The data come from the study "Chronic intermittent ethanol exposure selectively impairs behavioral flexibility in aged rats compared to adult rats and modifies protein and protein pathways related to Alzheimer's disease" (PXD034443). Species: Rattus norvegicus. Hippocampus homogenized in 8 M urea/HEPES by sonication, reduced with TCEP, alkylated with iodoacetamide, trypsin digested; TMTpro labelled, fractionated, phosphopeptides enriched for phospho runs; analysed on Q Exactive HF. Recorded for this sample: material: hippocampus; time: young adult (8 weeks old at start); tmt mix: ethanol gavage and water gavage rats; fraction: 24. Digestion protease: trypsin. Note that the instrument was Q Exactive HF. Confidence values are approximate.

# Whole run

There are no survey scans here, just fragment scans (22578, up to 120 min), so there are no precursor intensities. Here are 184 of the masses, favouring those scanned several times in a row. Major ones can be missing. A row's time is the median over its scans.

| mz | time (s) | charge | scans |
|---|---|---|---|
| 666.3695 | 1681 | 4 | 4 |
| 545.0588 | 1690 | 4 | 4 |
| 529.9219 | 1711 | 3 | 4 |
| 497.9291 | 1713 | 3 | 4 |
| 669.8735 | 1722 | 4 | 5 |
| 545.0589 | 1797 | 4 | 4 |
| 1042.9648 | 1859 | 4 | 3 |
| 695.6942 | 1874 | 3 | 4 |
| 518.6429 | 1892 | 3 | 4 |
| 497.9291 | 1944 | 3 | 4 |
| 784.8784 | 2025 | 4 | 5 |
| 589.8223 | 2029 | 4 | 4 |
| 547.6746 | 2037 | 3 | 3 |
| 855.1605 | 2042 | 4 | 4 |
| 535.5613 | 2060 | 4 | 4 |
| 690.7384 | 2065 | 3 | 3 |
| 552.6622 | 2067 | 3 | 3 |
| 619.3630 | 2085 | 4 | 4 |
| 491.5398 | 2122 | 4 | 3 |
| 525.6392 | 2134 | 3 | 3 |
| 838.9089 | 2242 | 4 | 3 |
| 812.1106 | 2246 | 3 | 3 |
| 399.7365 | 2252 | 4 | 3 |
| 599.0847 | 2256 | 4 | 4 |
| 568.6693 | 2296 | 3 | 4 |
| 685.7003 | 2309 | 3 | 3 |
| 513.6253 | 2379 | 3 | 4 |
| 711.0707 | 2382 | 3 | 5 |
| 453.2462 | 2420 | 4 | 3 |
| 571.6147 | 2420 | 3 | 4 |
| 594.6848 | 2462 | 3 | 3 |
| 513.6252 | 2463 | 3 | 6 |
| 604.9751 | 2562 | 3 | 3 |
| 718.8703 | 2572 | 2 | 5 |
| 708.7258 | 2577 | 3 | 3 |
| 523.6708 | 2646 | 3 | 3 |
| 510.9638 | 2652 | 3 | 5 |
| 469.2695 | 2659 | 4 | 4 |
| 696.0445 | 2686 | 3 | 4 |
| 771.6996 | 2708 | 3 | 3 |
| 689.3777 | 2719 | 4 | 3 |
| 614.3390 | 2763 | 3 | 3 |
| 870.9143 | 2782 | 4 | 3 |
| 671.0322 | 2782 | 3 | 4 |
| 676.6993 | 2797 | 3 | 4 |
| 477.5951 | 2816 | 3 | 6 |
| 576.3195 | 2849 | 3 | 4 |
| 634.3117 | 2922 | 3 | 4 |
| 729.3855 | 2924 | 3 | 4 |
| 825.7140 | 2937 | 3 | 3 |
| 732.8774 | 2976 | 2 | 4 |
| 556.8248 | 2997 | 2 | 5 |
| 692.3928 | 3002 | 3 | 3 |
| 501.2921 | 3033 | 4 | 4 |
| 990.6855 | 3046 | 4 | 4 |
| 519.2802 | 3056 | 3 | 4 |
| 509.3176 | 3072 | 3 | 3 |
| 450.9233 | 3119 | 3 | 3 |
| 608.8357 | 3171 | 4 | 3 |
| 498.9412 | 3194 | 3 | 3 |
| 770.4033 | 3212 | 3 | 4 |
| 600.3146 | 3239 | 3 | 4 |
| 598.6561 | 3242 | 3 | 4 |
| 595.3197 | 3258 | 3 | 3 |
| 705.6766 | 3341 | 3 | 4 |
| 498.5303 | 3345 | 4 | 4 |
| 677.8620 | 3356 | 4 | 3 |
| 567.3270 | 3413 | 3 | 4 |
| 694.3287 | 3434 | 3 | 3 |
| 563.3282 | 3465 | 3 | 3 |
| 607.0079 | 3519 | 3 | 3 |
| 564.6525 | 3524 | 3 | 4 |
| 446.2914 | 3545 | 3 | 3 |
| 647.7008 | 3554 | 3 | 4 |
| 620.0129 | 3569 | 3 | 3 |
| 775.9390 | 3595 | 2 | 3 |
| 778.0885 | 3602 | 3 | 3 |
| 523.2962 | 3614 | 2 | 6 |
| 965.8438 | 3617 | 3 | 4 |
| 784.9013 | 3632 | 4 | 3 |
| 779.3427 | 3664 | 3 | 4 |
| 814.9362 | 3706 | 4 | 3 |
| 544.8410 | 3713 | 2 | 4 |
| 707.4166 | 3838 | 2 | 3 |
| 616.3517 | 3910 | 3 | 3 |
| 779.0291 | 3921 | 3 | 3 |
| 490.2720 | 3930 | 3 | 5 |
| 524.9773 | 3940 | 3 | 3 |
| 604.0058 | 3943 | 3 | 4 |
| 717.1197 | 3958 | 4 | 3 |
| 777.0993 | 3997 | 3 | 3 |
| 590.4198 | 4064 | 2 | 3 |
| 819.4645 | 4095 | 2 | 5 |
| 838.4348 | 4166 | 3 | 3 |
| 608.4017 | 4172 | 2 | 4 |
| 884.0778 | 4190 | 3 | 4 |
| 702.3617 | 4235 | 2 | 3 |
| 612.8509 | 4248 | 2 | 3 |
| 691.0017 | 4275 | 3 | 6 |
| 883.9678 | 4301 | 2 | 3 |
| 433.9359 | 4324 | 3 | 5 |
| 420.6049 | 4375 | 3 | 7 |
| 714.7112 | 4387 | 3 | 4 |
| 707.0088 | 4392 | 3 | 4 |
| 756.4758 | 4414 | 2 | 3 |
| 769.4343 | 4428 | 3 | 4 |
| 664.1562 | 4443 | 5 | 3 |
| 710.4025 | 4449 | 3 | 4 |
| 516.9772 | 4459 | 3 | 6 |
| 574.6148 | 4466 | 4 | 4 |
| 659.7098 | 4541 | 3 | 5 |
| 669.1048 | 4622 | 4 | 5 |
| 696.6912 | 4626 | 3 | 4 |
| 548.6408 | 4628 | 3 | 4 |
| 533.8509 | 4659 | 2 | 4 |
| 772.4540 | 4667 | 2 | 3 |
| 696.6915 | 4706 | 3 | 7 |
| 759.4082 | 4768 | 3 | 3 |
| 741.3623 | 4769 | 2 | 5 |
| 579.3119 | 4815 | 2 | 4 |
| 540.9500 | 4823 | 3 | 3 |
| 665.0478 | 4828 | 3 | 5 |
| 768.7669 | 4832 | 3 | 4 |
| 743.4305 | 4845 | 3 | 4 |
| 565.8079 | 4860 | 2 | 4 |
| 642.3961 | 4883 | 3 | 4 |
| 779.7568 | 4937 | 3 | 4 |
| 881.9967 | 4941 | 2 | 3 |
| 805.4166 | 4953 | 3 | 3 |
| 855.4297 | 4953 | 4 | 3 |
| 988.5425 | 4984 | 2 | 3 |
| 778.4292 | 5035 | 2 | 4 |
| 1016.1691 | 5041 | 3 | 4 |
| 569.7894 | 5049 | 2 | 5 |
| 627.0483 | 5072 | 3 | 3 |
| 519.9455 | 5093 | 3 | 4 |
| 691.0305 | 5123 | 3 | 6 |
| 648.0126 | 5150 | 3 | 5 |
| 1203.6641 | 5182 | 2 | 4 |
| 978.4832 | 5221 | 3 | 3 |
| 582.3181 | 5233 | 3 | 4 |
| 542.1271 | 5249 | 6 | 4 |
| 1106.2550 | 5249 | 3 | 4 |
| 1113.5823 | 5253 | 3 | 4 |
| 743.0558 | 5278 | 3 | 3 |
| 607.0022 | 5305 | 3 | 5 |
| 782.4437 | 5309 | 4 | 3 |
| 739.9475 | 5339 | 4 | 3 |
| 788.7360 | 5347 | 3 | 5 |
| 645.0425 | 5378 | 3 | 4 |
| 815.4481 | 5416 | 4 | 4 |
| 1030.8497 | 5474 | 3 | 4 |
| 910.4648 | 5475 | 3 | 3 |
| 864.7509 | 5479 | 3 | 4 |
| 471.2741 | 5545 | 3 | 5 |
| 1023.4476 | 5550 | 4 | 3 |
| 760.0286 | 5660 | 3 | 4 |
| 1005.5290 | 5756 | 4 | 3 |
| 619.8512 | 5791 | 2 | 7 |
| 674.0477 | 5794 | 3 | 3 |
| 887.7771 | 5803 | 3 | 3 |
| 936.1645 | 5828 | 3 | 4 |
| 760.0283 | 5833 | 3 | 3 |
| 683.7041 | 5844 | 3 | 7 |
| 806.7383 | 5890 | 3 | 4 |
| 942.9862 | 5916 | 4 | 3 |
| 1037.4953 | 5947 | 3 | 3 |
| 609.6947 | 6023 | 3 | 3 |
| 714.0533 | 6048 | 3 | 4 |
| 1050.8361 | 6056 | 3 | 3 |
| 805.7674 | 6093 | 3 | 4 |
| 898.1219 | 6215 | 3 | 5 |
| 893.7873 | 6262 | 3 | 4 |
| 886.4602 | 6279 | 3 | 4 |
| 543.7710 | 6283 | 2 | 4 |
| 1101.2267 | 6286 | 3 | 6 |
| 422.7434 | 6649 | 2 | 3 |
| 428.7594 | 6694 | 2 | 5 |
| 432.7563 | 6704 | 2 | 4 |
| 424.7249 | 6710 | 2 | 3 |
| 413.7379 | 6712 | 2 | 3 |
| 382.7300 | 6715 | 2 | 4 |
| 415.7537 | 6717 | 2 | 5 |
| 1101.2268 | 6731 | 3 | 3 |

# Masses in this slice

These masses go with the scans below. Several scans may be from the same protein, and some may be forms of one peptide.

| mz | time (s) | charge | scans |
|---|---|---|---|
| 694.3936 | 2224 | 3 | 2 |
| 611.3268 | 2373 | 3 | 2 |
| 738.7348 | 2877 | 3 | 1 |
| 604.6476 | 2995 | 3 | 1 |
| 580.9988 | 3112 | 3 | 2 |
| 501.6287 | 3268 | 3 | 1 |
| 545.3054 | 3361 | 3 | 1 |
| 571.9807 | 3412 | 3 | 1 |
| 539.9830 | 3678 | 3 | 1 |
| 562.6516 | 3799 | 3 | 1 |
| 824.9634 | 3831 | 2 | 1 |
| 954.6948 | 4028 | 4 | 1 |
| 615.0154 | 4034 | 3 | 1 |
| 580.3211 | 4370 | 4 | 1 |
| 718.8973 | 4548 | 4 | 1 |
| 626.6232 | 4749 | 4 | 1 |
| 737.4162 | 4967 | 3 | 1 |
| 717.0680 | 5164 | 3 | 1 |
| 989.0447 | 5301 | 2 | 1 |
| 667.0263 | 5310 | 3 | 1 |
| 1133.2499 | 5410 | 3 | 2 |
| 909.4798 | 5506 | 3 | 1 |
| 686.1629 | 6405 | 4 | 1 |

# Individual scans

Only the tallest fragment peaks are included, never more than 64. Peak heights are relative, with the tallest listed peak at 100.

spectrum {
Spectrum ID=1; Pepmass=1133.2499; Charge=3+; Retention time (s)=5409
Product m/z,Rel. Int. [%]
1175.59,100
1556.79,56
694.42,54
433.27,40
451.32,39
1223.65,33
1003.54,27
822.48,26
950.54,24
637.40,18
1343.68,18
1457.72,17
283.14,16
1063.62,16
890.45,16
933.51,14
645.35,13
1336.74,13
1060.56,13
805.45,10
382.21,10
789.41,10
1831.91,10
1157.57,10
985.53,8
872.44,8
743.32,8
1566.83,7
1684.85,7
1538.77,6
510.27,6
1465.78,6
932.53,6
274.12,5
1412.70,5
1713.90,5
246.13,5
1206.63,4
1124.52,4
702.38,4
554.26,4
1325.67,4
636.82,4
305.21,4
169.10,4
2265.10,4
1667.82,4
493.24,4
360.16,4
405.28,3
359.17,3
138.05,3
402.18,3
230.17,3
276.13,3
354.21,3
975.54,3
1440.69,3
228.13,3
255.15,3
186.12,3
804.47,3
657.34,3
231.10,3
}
Likeliest peptide: (+304.21)-QPDGSTLGDPANVQFTEIC(+57.02)IQQGWK(+304.21)
Probability correct: 0.99
Source protein: Nitric oxide synthase 1 (Nos1, P29476)
Fragment assignments:
169.10: internal PA
228.13: internal VQ
231.10: internal TE
246.13: internal IC(+57.02)-CO
274.12: internal IC(+57.02)
276.13: internal QF
283.14: internal PAN
305.21: tag ion
382.21: internal PANV
402.18: internal C(+57.02)IQ
405.28: a1
433.27: b1
451.32: y1
510.27: internal PANVQ
637.40: y2
645.35: b3
657.34: internal PANVQF
694.42: y3
702.38: b4
789.41: b5
804.47: y4-H2O
805.45: y4-NH3
822.48: y4
872.44: b6-H2O
890.45: b6
933.51: y5-NH3
950.54: y5
975.54: a7
985.53: b7-H2O
1003.54: b7
1060.56: b8
1063.62: y6
1157.57: b9-H2O
1175.59: b9
1206.63: y7-NH3
1223.65: y7
1325.67: b11-H2O
1336.74: y8
1343.68: b11
1440.69: b12-NH3
1457.72: b12
1465.78: y9
1538.77: b13-H2O
1556.79: b13
1566.83: y10
1667.82: b14-NH3
1684.85: b14
1713.90: y11
1831.91: b15

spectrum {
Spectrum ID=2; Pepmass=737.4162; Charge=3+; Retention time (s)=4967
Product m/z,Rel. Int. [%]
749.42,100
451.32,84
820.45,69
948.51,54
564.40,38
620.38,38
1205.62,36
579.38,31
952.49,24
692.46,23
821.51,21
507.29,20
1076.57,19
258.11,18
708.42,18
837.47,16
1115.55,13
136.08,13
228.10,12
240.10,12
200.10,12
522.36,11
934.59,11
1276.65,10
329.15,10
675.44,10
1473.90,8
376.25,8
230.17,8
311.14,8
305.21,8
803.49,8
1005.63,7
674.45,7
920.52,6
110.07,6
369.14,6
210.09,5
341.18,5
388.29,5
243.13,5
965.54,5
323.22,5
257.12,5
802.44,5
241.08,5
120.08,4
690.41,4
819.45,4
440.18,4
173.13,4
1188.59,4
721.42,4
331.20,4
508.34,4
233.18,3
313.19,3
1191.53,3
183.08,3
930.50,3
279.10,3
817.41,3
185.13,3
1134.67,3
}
Likeliest peptide: (+304.21)-AMLEAQQEALEQLK(+304.21)
Probability correct: 0.99
Source protein: Large ribosomal subunit protein mL40 (Mrpl40, P83565)
Fragment assignments:
185.13: internal AL
200.10: internal AQ
240.10: internal QE-H2O
243.13: internal LE
257.12: internal QQ
258.11: internal QE
305.21: tag ion
311.14: internal EAQ-H2O
329.15: internal EAQ
376.25: b1
451.32: y1
507.29: b2
564.40: y2
620.38: b3
674.45: y3-H2O
675.44: y3-NH3
692.46: y3
721.42: a4
749.42: b4
802.44: b5-H2O
803.49: y4-H2O
820.45: b5
821.51: y4
920.52: a6
930.50: b6-H2O
934.59: y5
948.51: b6
1005.63: y6
1076.57: b7
1134.67: y7
1188.59: b8-NH3
1205.62: b8
1276.65: b9

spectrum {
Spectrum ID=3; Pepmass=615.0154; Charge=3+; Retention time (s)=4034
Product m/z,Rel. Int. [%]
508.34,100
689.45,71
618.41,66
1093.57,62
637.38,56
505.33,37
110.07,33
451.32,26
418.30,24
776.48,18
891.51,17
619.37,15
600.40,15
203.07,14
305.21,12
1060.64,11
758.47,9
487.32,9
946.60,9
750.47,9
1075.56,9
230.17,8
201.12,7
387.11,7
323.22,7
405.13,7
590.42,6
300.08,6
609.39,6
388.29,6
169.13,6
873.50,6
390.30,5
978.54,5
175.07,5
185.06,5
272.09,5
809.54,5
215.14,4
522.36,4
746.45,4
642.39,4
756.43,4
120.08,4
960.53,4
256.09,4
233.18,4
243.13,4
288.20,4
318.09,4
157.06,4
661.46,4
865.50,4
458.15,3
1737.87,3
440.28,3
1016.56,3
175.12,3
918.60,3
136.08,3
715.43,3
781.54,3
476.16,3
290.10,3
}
Likeliest peptide: (+304.21)-ISLASDSDLEGK(+304.21)
Probability correct: 0.99
Source protein: Chloride channel protein 2 (Clcn2, P35525)
Fragment assignments:
175.07: internal SD-CO
185.06: internal SD-H2O
201.12: internal SL
203.07: internal SD
215.14: internal LE-CO
243.13: internal LE
272.09: internal SDS-H2O
290.10: internal SDS
300.08: internal DSD-H2O
305.21: tag ion
318.09: internal DSD
390.30: a1
405.13: internal SDSD
418.30: b1
451.32: y1
487.32: b2-H2O
505.33: b2
508.34: y2
590.42: a3
600.40: b3-H2O
618.41: b3
619.37: y3-H2O
637.38: y3
661.46: a4
689.45: b4
750.47: y4
758.47: b5-H2O
776.48: b5
865.50: y5
873.50: b6-H2O
891.51: b6
960.53: b7-H2O
978.54: b7
1075.56: b8-H2O
1093.57: b8

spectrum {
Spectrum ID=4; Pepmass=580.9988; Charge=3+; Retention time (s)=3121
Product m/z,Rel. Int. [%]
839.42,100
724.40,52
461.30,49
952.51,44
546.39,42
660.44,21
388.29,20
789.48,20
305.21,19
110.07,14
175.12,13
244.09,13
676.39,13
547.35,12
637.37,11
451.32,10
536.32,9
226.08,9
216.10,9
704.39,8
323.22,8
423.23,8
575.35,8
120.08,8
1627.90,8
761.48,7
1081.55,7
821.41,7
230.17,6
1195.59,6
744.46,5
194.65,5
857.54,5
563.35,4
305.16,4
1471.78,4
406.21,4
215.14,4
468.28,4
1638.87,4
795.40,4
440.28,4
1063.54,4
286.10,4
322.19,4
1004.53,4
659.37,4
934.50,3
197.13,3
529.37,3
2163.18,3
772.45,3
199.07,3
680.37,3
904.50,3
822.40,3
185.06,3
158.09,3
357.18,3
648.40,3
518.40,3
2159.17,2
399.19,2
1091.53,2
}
Likeliest peptide: IK(+304.21)NEIDSTLTFR
Probability correct: 0.99
Source protein: Succinate dehydrogenase [ubiquinone] iron-sulfur subunit, mitochondrial (Sdhb, P21913)
Fragment assignments:
120.08: immonium F
158.09: y1-NH3
175.12: y1
197.13: internal TL-H2O
215.14: internal TL
216.10: internal NE-CO
226.08: internal NE-H2O
244.09: internal NE
305.16: y2-NH3
305.21: tag ion
322.19: y2
357.18: internal NEI
406.21: y3-NH3
423.23: y3
518.40: a2
529.37: b2-NH3
536.32: y4
546.39: b2
547.35: internal K(+304.21)N
637.37: y5
660.44: b3
676.39: internal K(+304.21)NE
724.40: y6
761.48: a4
772.45: b4-NH3
789.48: b4
821.41: y7-H2O
822.40: y7-NH3
839.42: y7
934.50: y8-H2O
952.51: y8
1063.54: y9-H2O
1081.55: y9
1195.59: y10
1627.90: y11

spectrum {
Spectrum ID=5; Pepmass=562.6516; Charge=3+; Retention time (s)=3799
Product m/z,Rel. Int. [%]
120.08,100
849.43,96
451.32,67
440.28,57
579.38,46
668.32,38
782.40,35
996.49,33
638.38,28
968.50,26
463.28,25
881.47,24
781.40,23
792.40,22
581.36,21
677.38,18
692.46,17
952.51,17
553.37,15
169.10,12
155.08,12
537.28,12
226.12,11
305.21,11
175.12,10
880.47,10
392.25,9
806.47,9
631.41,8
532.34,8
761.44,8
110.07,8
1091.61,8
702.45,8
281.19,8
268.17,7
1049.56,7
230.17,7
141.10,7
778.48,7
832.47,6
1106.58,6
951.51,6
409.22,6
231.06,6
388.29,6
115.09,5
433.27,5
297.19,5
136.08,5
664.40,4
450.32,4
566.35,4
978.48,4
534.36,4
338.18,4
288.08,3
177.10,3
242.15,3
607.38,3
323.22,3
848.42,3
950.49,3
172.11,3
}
Likeliest peptide: (+304.21)-YLGPAVLMQAYR
Probability correct: 0.99
Source protein: Succinate dehydrogenase [ubiquinone] iron-sulfur subunit, mitochondrial (Sdhb, P21913)
Fragment assignments:
136.08: immonium Y
175.12: y1
226.12: internal GPA
268.17: internal LGP
305.21: tag ion
338.18: y2
409.22: y3
440.28: a1
537.28: y4
553.37: a2
581.36: b2
638.38: b3
668.32: y5
778.48: a5
781.40: y6
806.47: b5
880.47: y7
951.51: y8

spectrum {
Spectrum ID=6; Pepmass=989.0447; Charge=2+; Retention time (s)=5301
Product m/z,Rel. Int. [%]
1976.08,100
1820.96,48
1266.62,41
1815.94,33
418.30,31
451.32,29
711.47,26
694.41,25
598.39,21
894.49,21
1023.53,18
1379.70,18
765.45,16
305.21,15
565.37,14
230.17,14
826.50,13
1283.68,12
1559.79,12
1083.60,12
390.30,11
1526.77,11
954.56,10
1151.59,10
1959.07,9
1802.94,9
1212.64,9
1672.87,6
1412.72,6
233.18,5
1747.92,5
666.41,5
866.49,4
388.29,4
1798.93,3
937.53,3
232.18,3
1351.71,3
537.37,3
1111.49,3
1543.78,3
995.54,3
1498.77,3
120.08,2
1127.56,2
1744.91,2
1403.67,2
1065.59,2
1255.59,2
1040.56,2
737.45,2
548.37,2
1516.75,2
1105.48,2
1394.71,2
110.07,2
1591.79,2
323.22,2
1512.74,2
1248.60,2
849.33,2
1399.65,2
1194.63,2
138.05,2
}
Likeliest peptide: (+304.21)-LFEAEEQDLFK(+304.21)
Probability correct: 0.99
Source protein: EH domain-containing protein 3 (Ehd3, Q8R491) (or a close relative)
Fragment assignments:
120.08: immonium F
305.21: tag ion
390.30: a1
418.30: b1
451.32: y1
537.37: a2
565.37: b2
598.39: y2
666.41: a3
694.41: b3
711.47: y3
737.45: a4
765.45: b4
826.50: y4
866.49: a5
894.49: b5
937.53: y5-NH3
954.56: y5
995.54: a6
1023.53: b6
1065.59: y6-H2O
1083.60: y6
1151.59: b7
1194.63: y7-H2O
1212.64: y7
1248.60: b8-H2O
1266.62: b8
1283.68: y8
1351.71: a9
1379.70: b9
1394.71: y9-H2O
1412.72: y9
1498.77: a10
1526.77: b10
1559.79: y10

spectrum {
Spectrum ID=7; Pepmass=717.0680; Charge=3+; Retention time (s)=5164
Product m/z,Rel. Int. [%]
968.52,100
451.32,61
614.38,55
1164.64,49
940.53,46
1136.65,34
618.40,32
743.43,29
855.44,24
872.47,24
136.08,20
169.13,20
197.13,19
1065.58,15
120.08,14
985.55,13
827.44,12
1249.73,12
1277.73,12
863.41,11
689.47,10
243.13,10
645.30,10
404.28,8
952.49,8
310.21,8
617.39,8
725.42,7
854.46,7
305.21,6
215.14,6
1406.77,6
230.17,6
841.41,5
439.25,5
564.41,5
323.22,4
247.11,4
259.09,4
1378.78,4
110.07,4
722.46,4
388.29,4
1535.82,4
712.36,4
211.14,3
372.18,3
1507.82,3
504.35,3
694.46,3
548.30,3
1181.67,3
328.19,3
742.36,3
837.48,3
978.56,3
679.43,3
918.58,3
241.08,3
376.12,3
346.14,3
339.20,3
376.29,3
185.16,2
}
Likeliest peptide: MDELRPLIPVLEEYK(+304.21)
Probability correct: 0.99
Source protein: Noelin (Olfm1, Q62609)
Fragment assignments:
136.08: immonium Y
169.13: internal PV-CO
197.13: internal PV
211.14: internal PL
215.14: internal EL-CO
241.08: internal EE-H2O
243.13: internal EL
259.09: internal EE
305.21: tag ion
310.21: internal IPV
372.18: internal LEE
376.12: b3
439.25: internal PVLE
451.32: y1
614.38: y2
645.30: b5
725.42: y3-H2O
742.36: b6
743.43: y3
827.44: a7
854.46: y4-H2O
855.44: b7
872.47: y4
940.53: a8
968.52: b8
985.55: y5
1065.58: b9
1136.65: a10
1164.64: b10
1181.67: y7
1249.73: a11
1277.73: b11
1378.78: a12
1406.77: b12
1507.82: a13
1535.82: b13

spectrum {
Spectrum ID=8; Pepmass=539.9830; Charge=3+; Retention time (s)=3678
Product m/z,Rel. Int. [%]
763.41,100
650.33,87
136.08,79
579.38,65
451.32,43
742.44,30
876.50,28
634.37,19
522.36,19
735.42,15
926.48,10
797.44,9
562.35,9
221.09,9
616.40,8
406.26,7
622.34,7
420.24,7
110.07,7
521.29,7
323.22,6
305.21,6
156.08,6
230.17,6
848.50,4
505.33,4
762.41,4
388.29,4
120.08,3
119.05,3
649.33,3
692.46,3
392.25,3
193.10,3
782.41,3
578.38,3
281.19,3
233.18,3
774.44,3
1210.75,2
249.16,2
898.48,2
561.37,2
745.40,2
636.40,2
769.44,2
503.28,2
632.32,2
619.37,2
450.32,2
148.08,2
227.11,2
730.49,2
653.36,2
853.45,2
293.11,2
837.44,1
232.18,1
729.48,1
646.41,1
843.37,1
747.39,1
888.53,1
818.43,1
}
Likeliest peptide: (+304.21)-DTELIYGAK(+304.21)
Probability correct: 0.99
Source protein: Nitric oxide synthase 1 (Nos1, P29476)
Fragment assignments:
136.08: immonium Y
193.10: internal YG-CO
221.09: internal YG
305.21: tag ion
392.25: a1
420.24: b1
451.32: y1
503.28: b2-H2O
505.33: y2-NH3
521.29: b2
522.36: y2
561.37: y3-H2O
562.35: y3-NH3
579.38: y3
622.34: a3
632.32: b3-H2O
650.33: b3
735.42: a4
742.44: y4
745.40: b4-H2O
763.41: b4
848.50: a5
876.50: b5

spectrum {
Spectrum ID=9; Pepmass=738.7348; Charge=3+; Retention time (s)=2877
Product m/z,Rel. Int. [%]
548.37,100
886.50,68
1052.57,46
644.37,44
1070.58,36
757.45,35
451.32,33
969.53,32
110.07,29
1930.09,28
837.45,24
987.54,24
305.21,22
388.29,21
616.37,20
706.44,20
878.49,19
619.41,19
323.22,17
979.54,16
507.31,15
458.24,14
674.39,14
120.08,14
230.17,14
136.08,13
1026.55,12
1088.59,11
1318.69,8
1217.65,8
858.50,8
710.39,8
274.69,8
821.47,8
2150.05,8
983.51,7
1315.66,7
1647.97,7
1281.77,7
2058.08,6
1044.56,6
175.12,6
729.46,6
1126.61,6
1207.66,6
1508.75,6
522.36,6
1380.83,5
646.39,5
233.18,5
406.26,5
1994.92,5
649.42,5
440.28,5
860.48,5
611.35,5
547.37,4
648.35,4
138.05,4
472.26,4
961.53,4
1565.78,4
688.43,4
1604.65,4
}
Likeliest peptide: (+304.21)-TTHLETTFTGDGTPK(+304.21)
Probability correct: 0.99
Source protein: Nitric oxide synthase 1 (Nos1, P29476)
Fragment assignments:
110.07: immonium H
120.08: immonium F
274.69: y2++
305.21: tag ion
406.26: b1
451.32: y1
507.31: b2
548.37: y2
616.37: a3
644.37: b3
649.42: y3
688.43: y4-H2O
706.44: y4
729.46: a4
757.45: b4
821.47: y5
858.50: a5
860.48: y6-H2O
878.49: y6
886.50: b5
961.53: y7-H2O
969.53: b6-H2O
979.54: y7
987.54: b6
1070.58: b7-H2O
1088.59: b7
1126.61: y8
1217.65: b8-H2O
1318.69: b9-H2O
1508.75: b11
1565.78: b12

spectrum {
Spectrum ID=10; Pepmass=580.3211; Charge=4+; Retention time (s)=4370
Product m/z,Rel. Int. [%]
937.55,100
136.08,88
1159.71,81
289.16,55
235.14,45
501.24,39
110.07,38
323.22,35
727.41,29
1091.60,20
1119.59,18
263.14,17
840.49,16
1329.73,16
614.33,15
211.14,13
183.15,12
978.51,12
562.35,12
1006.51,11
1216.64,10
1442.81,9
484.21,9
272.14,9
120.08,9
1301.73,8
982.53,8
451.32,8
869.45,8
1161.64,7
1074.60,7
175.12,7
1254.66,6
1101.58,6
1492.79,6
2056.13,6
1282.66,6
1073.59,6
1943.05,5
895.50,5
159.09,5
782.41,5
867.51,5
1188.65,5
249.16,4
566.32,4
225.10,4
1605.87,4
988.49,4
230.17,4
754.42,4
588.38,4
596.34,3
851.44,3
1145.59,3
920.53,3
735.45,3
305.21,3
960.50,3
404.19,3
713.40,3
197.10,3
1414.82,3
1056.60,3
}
Likeliest peptide: (+304.21)-VYIGSFWSHPLLIPDNR
Probability correct: 0.99
Source protein: EH domain-containing protein 3 (Ehd3, Q8R491) (or a close relative)
Fragment assignments:
110.07: immonium H
120.08: immonium F
136.08: immonium Y
159.09: immonium W
175.12: y1
183.15: internal PL-CO
197.10: internal SH-CO
211.14: internal PL
225.10: internal SH
272.14: y2-NH3
289.16: y2
305.21: tag ion
404.19: y3
484.21: y4-NH3
501.24: y4
614.33: y5
727.41: y6
782.41: y13-H2O++
840.49: y7
920.53: y8-NH3
937.55: y8
1056.60: y9-H2O
1074.60: y9
1161.64: y10

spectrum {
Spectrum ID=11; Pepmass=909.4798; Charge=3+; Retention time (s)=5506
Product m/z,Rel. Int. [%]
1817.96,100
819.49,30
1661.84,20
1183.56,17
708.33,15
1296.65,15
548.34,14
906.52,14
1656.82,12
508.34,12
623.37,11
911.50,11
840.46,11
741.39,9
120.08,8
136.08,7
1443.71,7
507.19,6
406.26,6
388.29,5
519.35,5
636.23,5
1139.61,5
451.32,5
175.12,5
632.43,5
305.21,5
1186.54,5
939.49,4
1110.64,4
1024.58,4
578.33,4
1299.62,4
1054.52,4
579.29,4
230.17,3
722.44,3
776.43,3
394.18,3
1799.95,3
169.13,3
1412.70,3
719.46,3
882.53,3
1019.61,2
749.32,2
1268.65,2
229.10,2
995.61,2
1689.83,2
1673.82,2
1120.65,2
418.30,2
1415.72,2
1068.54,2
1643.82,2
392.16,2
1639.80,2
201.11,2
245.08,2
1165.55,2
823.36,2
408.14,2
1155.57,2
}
Likeliest peptide: DK(+304.21)PMYDEIFYTLSPVDGK(+304.21)
Probability correct: 0.99
Source protein: EH domain-containing protein 3 (Ehd3, Q8R491)
Fragment assignments:
120.08: immonium F
136.08: immonium Y
305.21: tag ion
392.16: internal PMY
408.14: internal YDE
451.32: y1
507.19: internal PMYD
508.34: y2
548.34: b2
623.37: y3
636.23: internal PMYDE
722.44: y4
749.32: internal PMYDEI
776.43: b4
819.49: y5
906.52: y6
911.50: a5
939.49: b5
1019.61: y7
1054.52: b6
1120.65: y8
1155.57: a7
1165.55: b7-H2O
1183.56: b7
1268.65: a8
1296.65: b8
1415.72: a9
1443.71: b9
1689.83: b11-H2O

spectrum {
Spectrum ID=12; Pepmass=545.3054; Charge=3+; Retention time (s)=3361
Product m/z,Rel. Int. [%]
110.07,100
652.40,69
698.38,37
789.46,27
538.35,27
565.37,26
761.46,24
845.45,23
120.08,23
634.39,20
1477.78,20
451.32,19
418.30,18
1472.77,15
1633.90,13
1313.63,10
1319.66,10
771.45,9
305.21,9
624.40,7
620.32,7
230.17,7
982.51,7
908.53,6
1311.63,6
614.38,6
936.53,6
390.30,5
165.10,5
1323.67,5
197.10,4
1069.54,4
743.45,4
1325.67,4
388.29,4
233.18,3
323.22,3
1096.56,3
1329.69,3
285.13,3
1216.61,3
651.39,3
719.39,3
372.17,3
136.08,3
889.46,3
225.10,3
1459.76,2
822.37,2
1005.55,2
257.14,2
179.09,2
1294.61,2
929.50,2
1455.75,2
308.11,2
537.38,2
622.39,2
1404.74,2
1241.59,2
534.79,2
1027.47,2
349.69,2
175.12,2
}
Likeliest peptide: (+304.21)-LFSHFC(+57.02)SK(+304.21)
Probability correct: 0.99
Source protein: Protein-lysine N-trimethyltransferase SMYD5 (Smyd5, D3ZII8)
Fragment assignments:
110.07: immonium H
120.08: immonium F
197.10: internal SH-CO
225.10: internal SH
257.14: internal HF-CO
285.13: internal HF
305.21: tag ion
308.11: internal FC(+57.02)
349.69: y3++
372.17: internal FSH
390.30: a1
418.30: b1
451.32: y1
537.38: a2
538.35: y2
565.37: b2
624.40: a3
634.39: b3-H2O
652.40: b3
698.38: y3
761.46: a4
771.45: b4-H2O
789.46: b4
845.45: y4
908.53: a5
936.53: b5
982.51: y5
1069.54: y6
1096.56: b6
1216.61: y7
1633.90: p

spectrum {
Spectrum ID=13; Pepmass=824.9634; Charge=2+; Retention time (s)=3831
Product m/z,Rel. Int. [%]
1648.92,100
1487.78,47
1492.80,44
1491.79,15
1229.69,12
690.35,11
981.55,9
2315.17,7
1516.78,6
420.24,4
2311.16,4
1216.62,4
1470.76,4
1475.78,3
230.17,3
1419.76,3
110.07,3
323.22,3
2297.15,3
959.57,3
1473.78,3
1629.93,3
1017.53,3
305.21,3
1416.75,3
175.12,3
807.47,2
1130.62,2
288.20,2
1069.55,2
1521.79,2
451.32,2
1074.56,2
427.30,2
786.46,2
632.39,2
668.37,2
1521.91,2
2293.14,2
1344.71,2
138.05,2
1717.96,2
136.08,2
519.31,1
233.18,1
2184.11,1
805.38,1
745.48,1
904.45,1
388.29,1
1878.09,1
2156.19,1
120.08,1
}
Likeliest peptide: (+304.21)-DVIIVDC(+57.02)GK(+304.21) plus a sodium ion in place of a proton (+21.982 Da), site not determined
Probability correct: 0.40
Source protein: Peptidyl-prolyl cis-trans isomerase B (Ppib, P24368), if the peptide is right
Fragment assignments:
305.21: tag ion
420.24: b1
451.32: y1
519.31: b2
632.39: b3
668.37: y3
745.48: b4
805.38: y4
904.45: y5
981.55: b6
1017.53: y6
1130.62: y7
1229.69: y8
1648.92: p

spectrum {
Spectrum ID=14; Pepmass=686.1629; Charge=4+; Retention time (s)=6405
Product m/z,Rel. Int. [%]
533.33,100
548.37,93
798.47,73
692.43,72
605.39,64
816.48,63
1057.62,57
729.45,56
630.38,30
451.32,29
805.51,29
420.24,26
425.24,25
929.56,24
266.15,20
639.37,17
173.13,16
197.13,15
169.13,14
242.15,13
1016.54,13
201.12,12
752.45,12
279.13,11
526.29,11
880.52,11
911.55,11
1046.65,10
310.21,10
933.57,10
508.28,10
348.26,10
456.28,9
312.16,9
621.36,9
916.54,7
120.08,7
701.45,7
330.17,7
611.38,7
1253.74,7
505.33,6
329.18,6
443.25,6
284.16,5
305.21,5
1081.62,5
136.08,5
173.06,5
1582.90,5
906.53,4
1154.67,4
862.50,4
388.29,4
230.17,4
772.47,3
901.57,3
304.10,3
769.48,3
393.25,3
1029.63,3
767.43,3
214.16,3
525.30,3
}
Likeliest peptide: (+304.21)-DIPVSLQPVLDTLLQLSGPK(+304.21)
Probability correct: 0.99
Source protein: WD repeat-containing protein 81 (Wdr81, D4A929)
Fragment assignments:
169.13: internal PV-CO
173.13: internal SL-CO
197.13: internal PV
201.12: internal SL
214.16: internal LQ-CO
242.15: internal LQ
266.15: internal PVS-H2O
284.16: internal PVS
305.21: tag ion
310.21: internal IPV
312.16: internal LDT-H2O
329.18: internal SLQ
330.17: internal LDT
420.24: b1
425.24: internal PVLD
443.25: internal LDTL
451.32: y1
456.28: internal TLLQ
505.33: a2
525.30: internal PVSLQ
526.29: internal PVLDT
533.33: b2
548.37: y2
605.39: y3
630.38: b3
639.37: internal PVLDTL
692.43: y4
701.45: a4
729.45: b4
798.47: b5-H2O
805.51: y5
816.48: b5
901.57: a6
911.55: b6-H2O
916.54: y6-NH3
929.56: b6
933.57: y6
1029.63: y7-NH3
1046.65: y7
1057.62: b7
1154.67: b8
1253.74: b9
1582.90: b12

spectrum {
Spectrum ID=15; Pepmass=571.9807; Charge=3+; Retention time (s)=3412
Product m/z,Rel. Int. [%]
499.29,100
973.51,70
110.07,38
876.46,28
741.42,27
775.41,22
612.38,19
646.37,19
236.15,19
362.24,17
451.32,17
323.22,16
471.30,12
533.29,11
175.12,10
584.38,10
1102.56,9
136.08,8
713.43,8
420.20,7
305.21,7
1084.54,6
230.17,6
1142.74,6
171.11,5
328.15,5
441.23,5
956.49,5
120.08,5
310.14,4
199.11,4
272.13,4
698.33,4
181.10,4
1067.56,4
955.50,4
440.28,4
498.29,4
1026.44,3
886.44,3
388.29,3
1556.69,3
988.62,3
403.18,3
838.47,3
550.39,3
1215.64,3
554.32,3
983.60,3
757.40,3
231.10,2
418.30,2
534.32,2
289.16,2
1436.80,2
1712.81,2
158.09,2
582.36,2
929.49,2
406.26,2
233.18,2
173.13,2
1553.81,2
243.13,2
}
Likeliest peptide: (+304.21)-GHLEPTELLMNR
Probability correct: 0.99
Source protein: Zinc finger E-box binding homeobox 2 (Zeb2, A0A8I6GES1)
Fragment assignments:
110.07: immonium H
158.09: y1-NH3
171.11: internal PT-CO
175.12: y1
181.10: internal PT-H2O
199.11: internal PT
231.10: internal TE
243.13: internal LE
272.13: y2-NH3
289.16: y2
305.21: tag ion
310.14: internal EPT-H2O
328.15: internal EPT
362.24: b1
403.18: y3-NH3
420.20: y3
441.23: internal LEPT
471.30: a2
499.29: b2
533.29: y4
554.32: internal PTELL
584.38: a3
612.38: b3
646.37: y5
713.43: a4
741.42: b4
757.40: y6-H2O
775.41: y6
838.47: b5
876.46: y7
955.50: y8-H2O
956.49: y8-NH3
973.51: y8
1084.54: y9-H2O
1102.56: y9
1215.64: y10

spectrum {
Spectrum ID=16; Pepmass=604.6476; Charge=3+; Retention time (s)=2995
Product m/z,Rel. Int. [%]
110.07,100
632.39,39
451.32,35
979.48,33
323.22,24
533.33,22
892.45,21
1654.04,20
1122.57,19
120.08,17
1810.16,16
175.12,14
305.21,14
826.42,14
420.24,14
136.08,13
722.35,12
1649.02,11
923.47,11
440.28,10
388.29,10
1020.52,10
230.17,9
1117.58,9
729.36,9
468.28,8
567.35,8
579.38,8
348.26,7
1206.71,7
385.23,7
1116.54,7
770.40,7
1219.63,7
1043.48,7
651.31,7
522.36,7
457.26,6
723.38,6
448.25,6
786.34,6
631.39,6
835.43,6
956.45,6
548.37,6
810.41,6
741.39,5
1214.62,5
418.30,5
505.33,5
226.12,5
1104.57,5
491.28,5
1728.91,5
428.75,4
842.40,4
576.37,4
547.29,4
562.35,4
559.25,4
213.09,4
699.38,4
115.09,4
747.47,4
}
Likeliest peptide: (+304.21)-DIVHSGLAYTM(+15.99)ER
Probability correct: 0.99
Source protein: Glutamate dehydrogenase 1, mitochondrial (Glud1, P10860)
Fragment assignments:
110.07: immonium H
136.08: immonium Y
175.12: y1
305.21: tag ion
385.23: b4++
420.24: b1
428.75: b5++
448.25: b6-H2O++
457.26: b6++
505.33: a2
533.33: b2
632.39: b3
651.31: y5-CH4SO
722.35: y6-CH4SO
786.34: y6
810.41: b12-H2O++
835.43: y7-CH4SO
892.45: y8-CH4SO
956.45: y8
979.48: y9-CH4SO
1043.48: y9
1116.54: y10-CH4SO

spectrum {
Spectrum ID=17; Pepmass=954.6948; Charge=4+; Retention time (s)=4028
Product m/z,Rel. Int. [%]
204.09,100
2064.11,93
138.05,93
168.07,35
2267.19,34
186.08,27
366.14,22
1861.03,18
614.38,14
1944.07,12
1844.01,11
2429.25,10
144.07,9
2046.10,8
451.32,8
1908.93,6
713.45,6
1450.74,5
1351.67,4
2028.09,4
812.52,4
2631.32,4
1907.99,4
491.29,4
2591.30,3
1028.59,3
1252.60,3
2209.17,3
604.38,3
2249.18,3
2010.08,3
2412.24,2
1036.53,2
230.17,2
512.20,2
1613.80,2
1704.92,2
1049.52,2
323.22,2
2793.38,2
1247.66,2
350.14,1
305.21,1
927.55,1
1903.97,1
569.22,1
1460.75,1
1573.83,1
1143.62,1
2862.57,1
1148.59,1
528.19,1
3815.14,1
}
Likeliest peptide: (+304.21)-WINDTDVVYK(+304.21) plus an N-glycan near 1955 Da; its composition is open
Probability correct: 0.90
Source protein: Inactive dipeptidyl peptidase 10 (Dpp10, Q6Q629)
Fragment assignments:
138.05: ox HexNAc fragment
144.07: ox HexNAc fragment
168.07: ox HexNAc-2H2O
186.08: ox HexNAc-H2O
204.09: ox HexNAc
305.21: tag ion
366.14: ox HexHexNAc
451.32: y1
491.29: b1
528.19: ox Hex2HexNAc
604.38: b2
614.38: y2
713.45: y3
812.52: y4
927.55: y5
1028.59: y6
1049.52: b6
1143.62: y7
1148.59: b7
1247.66: b8
1861.03: Y0
2064.11: Y1
2267.19: Y2
2429.25: Y3
2591.30: Y4

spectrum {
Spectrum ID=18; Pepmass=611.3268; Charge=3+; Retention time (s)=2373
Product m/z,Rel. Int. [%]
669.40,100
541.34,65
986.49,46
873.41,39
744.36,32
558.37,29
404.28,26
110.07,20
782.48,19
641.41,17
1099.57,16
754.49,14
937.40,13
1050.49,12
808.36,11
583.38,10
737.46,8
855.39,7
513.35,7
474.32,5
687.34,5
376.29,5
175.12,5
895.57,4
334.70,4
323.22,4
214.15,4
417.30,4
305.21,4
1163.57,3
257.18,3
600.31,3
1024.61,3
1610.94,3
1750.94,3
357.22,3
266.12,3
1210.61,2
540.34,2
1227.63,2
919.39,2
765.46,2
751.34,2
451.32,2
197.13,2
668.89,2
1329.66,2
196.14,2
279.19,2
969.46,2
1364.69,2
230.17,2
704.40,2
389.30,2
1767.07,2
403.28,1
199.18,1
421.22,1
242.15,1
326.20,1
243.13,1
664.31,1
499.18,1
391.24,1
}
Likeliest peptide: (+304.21)-VHQILEGSNEVM(+15.99)R
Probability correct: 0.99
Source protein: Isobutyryl-CoA dehydrogenase, mitochondrial (Acad8, A0A8I5ZQL5)
Fragment assignments:
110.07: immonium H
175.12: y1
214.15: internal QI-CO
242.15: internal QI
243.13: internal LE
266.12: internal HQ
305.21: tag ion
326.20: b3-H2O++
357.22: y3-CH4SO
376.29: a1
404.28: b1
421.22: y3
513.35: a2
541.34: b2
600.31: y5-CH4SO
641.41: a3
664.31: y5
669.40: b3
687.34: y6-CH4SO
744.36: y7-CH4SO
751.34: y6
754.49: a4
765.46: b4-NH3
782.48: b4
808.36: y7
873.41: y8-CH4SO
895.57: b5
919.39: y8-H2O
937.40: y8
986.49: y9-CH4SO
1024.61: b6
1050.49: y9
1099.57: y10-CH4SO
1163.57: y10
1227.63: y11-CH4SO
1364.69: y12-CH4SO

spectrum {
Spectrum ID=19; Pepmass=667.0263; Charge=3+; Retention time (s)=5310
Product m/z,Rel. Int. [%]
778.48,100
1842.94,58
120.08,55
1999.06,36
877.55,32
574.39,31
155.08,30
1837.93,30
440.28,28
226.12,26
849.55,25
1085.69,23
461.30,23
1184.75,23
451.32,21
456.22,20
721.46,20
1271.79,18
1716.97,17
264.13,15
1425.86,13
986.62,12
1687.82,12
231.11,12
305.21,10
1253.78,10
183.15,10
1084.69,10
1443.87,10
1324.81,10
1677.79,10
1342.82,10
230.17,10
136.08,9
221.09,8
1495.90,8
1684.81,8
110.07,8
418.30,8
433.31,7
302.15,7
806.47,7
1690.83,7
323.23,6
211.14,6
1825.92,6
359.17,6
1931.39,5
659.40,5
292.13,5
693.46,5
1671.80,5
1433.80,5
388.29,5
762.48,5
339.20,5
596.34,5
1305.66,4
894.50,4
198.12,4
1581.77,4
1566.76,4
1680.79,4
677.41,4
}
Likeliest peptide: (+304.21)-LFEAEEQDLFK(+304.21) + a sodium ion in place of a proton (+21.982 Da) (site open)
Probability correct: 0.40
Source protein: EH domain-containing protein 3 (Ehd3, Q8R491) (or a close relative), if the peptide is right
Fragment assignments:
120.08: immonium F
305.21: tag ion
418.30: b1
433.31: y1-H2O
451.32: y1
693.46: y3-H2O
1305.66: y8
1581.77: y10
1999.06: p

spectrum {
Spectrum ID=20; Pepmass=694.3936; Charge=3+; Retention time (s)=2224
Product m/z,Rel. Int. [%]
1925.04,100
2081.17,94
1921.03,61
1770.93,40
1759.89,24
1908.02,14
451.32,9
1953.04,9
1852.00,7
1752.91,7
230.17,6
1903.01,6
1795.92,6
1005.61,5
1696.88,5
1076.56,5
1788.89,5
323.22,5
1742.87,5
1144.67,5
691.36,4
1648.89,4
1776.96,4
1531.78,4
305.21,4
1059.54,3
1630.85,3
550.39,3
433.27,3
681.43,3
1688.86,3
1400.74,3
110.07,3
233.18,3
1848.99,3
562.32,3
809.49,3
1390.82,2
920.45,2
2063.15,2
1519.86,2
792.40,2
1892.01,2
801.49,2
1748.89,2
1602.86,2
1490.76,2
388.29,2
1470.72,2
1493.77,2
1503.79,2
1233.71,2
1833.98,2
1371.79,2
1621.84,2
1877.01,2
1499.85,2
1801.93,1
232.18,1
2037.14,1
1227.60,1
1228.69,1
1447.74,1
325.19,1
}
Likeliest peptide: (+304.21)-QEETQRPVQMVK(+304.21)
Probability correct: 0.90
Source protein: EH domain-containing protein 3 (Ehd3, Q8R491)
Fragment assignments:
305.21: tag ion
433.27: b1
451.32: y1
550.39: y2
562.32: b2
681.43: y3
691.36: b3
792.40: b4
809.49: y4
1005.61: y6
1059.54: b6-NH3
1076.56: b6
1390.82: y9
1400.74: b9
1503.79: a10
1519.86: y10
1531.78: b10
1602.86: a11
1630.85: b11
1648.89: y11
2081.17: p

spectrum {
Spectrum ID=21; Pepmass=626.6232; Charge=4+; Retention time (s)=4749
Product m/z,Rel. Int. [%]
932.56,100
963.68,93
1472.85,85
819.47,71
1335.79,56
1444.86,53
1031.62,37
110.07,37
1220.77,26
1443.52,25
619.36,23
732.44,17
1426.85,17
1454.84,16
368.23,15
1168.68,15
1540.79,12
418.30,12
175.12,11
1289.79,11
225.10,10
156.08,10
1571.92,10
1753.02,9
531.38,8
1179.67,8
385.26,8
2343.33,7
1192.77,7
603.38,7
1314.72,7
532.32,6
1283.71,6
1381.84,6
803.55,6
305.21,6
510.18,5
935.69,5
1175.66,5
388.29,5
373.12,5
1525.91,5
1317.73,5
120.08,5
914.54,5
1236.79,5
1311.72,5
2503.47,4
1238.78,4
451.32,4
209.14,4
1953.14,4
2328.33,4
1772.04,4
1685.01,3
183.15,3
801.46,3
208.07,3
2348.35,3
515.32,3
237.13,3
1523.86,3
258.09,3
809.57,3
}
Likeliest peptide: (+304.21)-IIK(+304.21)PC(+57.02)N(+0.98)HVLSLSFPIR
Probability correct: 0.99
Source protein: Glutamate dehydrogenase 1, mitochondrial (Glud1, P10860)
Fragment assignments:
110.07: immonium H
120.08: immonium F
175.12: y1
209.14: internal HV-CO
237.13: internal HV
258.09: internal PC(+57.02)
305.21: tag ion
368.23: y3-NH3
373.12: internal PC(+57.02)N(+0.98)
385.26: y3
418.30: b1
510.18: internal PC(+57.02)N(+0.98)H
531.38: b2
532.32: y4
619.36: y5
732.44: y6
801.46: y7-H2O
819.47: y7
914.54: y8-H2O
932.56: y8
935.69: a3
963.68: b3
1031.62: y9
1168.68: y10
1192.77: a5
1220.77: b5
1283.71: y11
1335.79: b6
1444.86: a7
1454.84: b7-H2O
1472.85: b7
1540.79: y13
1571.92: b8
1685.01: b9
1772.04: b10
2503.47: p

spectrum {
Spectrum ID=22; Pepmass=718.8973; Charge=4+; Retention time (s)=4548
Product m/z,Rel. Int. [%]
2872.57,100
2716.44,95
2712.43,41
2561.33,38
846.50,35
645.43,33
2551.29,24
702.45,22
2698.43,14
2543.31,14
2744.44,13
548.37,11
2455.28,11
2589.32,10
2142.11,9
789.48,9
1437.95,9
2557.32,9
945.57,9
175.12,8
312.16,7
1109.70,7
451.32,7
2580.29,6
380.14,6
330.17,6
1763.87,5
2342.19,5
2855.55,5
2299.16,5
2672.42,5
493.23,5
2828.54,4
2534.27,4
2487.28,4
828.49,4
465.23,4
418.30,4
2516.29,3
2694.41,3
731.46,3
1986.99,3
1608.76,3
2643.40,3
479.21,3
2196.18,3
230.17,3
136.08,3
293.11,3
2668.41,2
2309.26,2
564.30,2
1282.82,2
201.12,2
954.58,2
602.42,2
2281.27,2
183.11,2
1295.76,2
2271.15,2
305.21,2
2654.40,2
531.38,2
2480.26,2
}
Likeliest peptide: (+304.21)-IIAEGANGPTTPEADK(+304.21)IFLER, carrying a sodium ion in place of a proton (+21.982 Da) at an undetermined site
Probability correct: 0.40
Source protein: Glutamate dehydrogenase 1, mitochondrial (Glud1, P10860), if the peptide is right
Fragment assignments:
175.12: y1
305.21: tag ion
418.30: b1
531.38: b2
602.42: b3
731.46: b4
1109.70: y6
1295.76: y8
1763.87: b15
2142.11: y17
2196.18: b16
2271.15: y18
2281.27: a17
2309.26: b17
2342.19: y19
2455.28: y20
2872.57: p

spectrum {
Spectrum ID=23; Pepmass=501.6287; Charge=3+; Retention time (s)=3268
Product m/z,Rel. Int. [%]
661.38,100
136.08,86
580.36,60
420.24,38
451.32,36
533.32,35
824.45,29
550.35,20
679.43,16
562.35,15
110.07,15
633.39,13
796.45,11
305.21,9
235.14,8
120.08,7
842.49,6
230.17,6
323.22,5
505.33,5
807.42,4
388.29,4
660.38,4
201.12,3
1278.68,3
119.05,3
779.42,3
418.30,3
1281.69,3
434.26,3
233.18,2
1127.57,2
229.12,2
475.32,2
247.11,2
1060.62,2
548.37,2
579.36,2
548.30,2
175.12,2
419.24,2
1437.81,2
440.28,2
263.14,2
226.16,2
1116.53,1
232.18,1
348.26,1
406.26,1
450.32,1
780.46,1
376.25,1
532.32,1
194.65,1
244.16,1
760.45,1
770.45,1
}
Likeliest peptide: (+304.21)-DLQYVEK(+304.21)
Probability correct: 0.99
Source protein: Noelin (Olfm1, Q62609)
Fragment assignments:
136.08: immonium Y
201.12: internal VE-CO
226.16: y1++
229.12: internal VE
235.14: internal YV-CO
263.14: internal YV
305.21: tag ion
420.24: b1
451.32: y1
505.33: a2
533.32: b2
562.35: y2-H2O
580.36: y2
633.39: a3
661.38: b3
679.43: y3
796.45: a4
807.42: b4-NH3
824.45: b4
842.49: y4

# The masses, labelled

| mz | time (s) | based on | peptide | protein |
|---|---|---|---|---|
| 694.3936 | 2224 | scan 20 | (+304.21)-QEETQRPVQMVK(+304.21) | Ehd3 |
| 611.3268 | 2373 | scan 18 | (+304.21)-VHQILEGSNEVM(+15.99)R | Acad8 |
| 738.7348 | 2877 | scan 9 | (+304.21)-TTHLETTFTGDGTPK(+304.21) | Nos1 |
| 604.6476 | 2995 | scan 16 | (+304.21)-DIVHSGLAYTM(+15.99)ER | Glud1 |
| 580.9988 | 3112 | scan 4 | IK(+304.21)NEIDSTLTFR | Sdhb |
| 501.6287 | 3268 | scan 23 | (+304.21)-DLQYVEK(+304.21) | Olfm1 |
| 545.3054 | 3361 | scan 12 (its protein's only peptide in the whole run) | (+304.21)-LFSHFC(+57.02)SK(+304.21) | Smyd5 (rests on one peptide) |
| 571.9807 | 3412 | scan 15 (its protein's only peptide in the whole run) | (+304.21)-GHLEPTELLMNR | Zeb2 (rests on one peptide) |
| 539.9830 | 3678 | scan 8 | (+304.21)-DTELIYGAK(+304.21) | Nos1 |
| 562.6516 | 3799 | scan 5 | (+304.21)-YLGPAVLMQAYR | Sdhb |
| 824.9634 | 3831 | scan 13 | (+304.21)-DVIIVDC(+57.02)GK(+304.21) with a sodium ion in place of a proton (+21.982 Da) (unlocalised) (only a guess) | Ppib, if the peptide is right |
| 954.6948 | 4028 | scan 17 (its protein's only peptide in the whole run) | (+304.21)-WINDTDVVYK(+304.21), glycosylated (about 1955 Da of glycan, composition uncertain) | Dpp10 (rests on one peptide) |
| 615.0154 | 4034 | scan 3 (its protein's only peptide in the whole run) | (+304.21)-ISLASDSDLEGK(+304.21) | Clcn2 (rests on one peptide) |
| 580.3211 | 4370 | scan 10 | (+304.21)-VYIGSFWSHPLLIPDNR | Ehd3 (or a close relative) |
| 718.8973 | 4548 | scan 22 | (+304.21)-IIAEGANGPTTPEADK(+304.21)IFLER plus a sodium ion in place of a proton (+21.982 Da), site not determined (only a guess) | Glud1, if the peptide is right |
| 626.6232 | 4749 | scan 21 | (+304.21)-IIK(+304.21)PC(+57.02)N(+0.98)HVLSLSFPIR | Glud1 |
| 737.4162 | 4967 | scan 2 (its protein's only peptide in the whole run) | (+304.21)-AMLEAQQEALEQLK(+304.21) | Mrpl40 (rests on one peptide) |
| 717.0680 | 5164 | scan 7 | MDELRPLIPVLEEYK(+304.21) | Olfm1 |
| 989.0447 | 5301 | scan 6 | (+304.21)-LFEAEEQDLFK(+304.21) | Ehd3 (or a close relative) |
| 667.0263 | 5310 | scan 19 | (+304.21)-LFEAEEQDLFK(+304.21) and a sodium ion in place of a proton (+21.982 Da), position not fixed by the fragments (only a guess) | Ehd3 (or a close relative), if the peptide is right |
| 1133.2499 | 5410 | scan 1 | (+304.21)-QPDGSTLGDPANVQFTEIC(+57.02)IQQGWK(+304.21) | Nos1 |
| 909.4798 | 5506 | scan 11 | DK(+304.21)PMYDEIFYTLSPVDGK(+304.21) | Ehd3 |
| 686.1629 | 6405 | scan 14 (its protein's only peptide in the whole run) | (+304.21)-DIPVSLQPVLDTLLQLSGPK(+304.21) | Wdr81 (rests on one peptide) |

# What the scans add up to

- Scans 1, 8 and 9: 3 peptides of Nitric oxide synthase 1 (Nos1, P29476). These scans cover residues 104-118, 398-406 and 487-511 of its 1429 residues.
- Scans 4 and 5: 2 peptides of Succinate dehydrogenase [ubiquinone] iron-sulfur subunit, mitochondrial (Sdhb, P21913). These scans cover residues 81-92 and 208-219 of its 282 residues.
- Scans 6, 10, 11 and 20: 4 peptides of EH domain-containing protein 3 (Ehd3, Q8R491). These scans cover residues 252-268, 270-280, 399-410 and 444-461 of its 535 residues. 2 of the peptides could also come from a close relative. Scan 19 may belong here too.
- Scans 7 and 23: 2 peptides of Noelin (Olfm1, Q62609). These scans cover residues 118-124 and 158-172 of its 485 residues.
- Scans 16 and 21: 2 peptides of Glutamate dehydrogenase 1, mitochondrial (Glud1, P10860). These scans cover residues 108-123 and 504-516 of its 558 residues. Scan 22 may belong here too.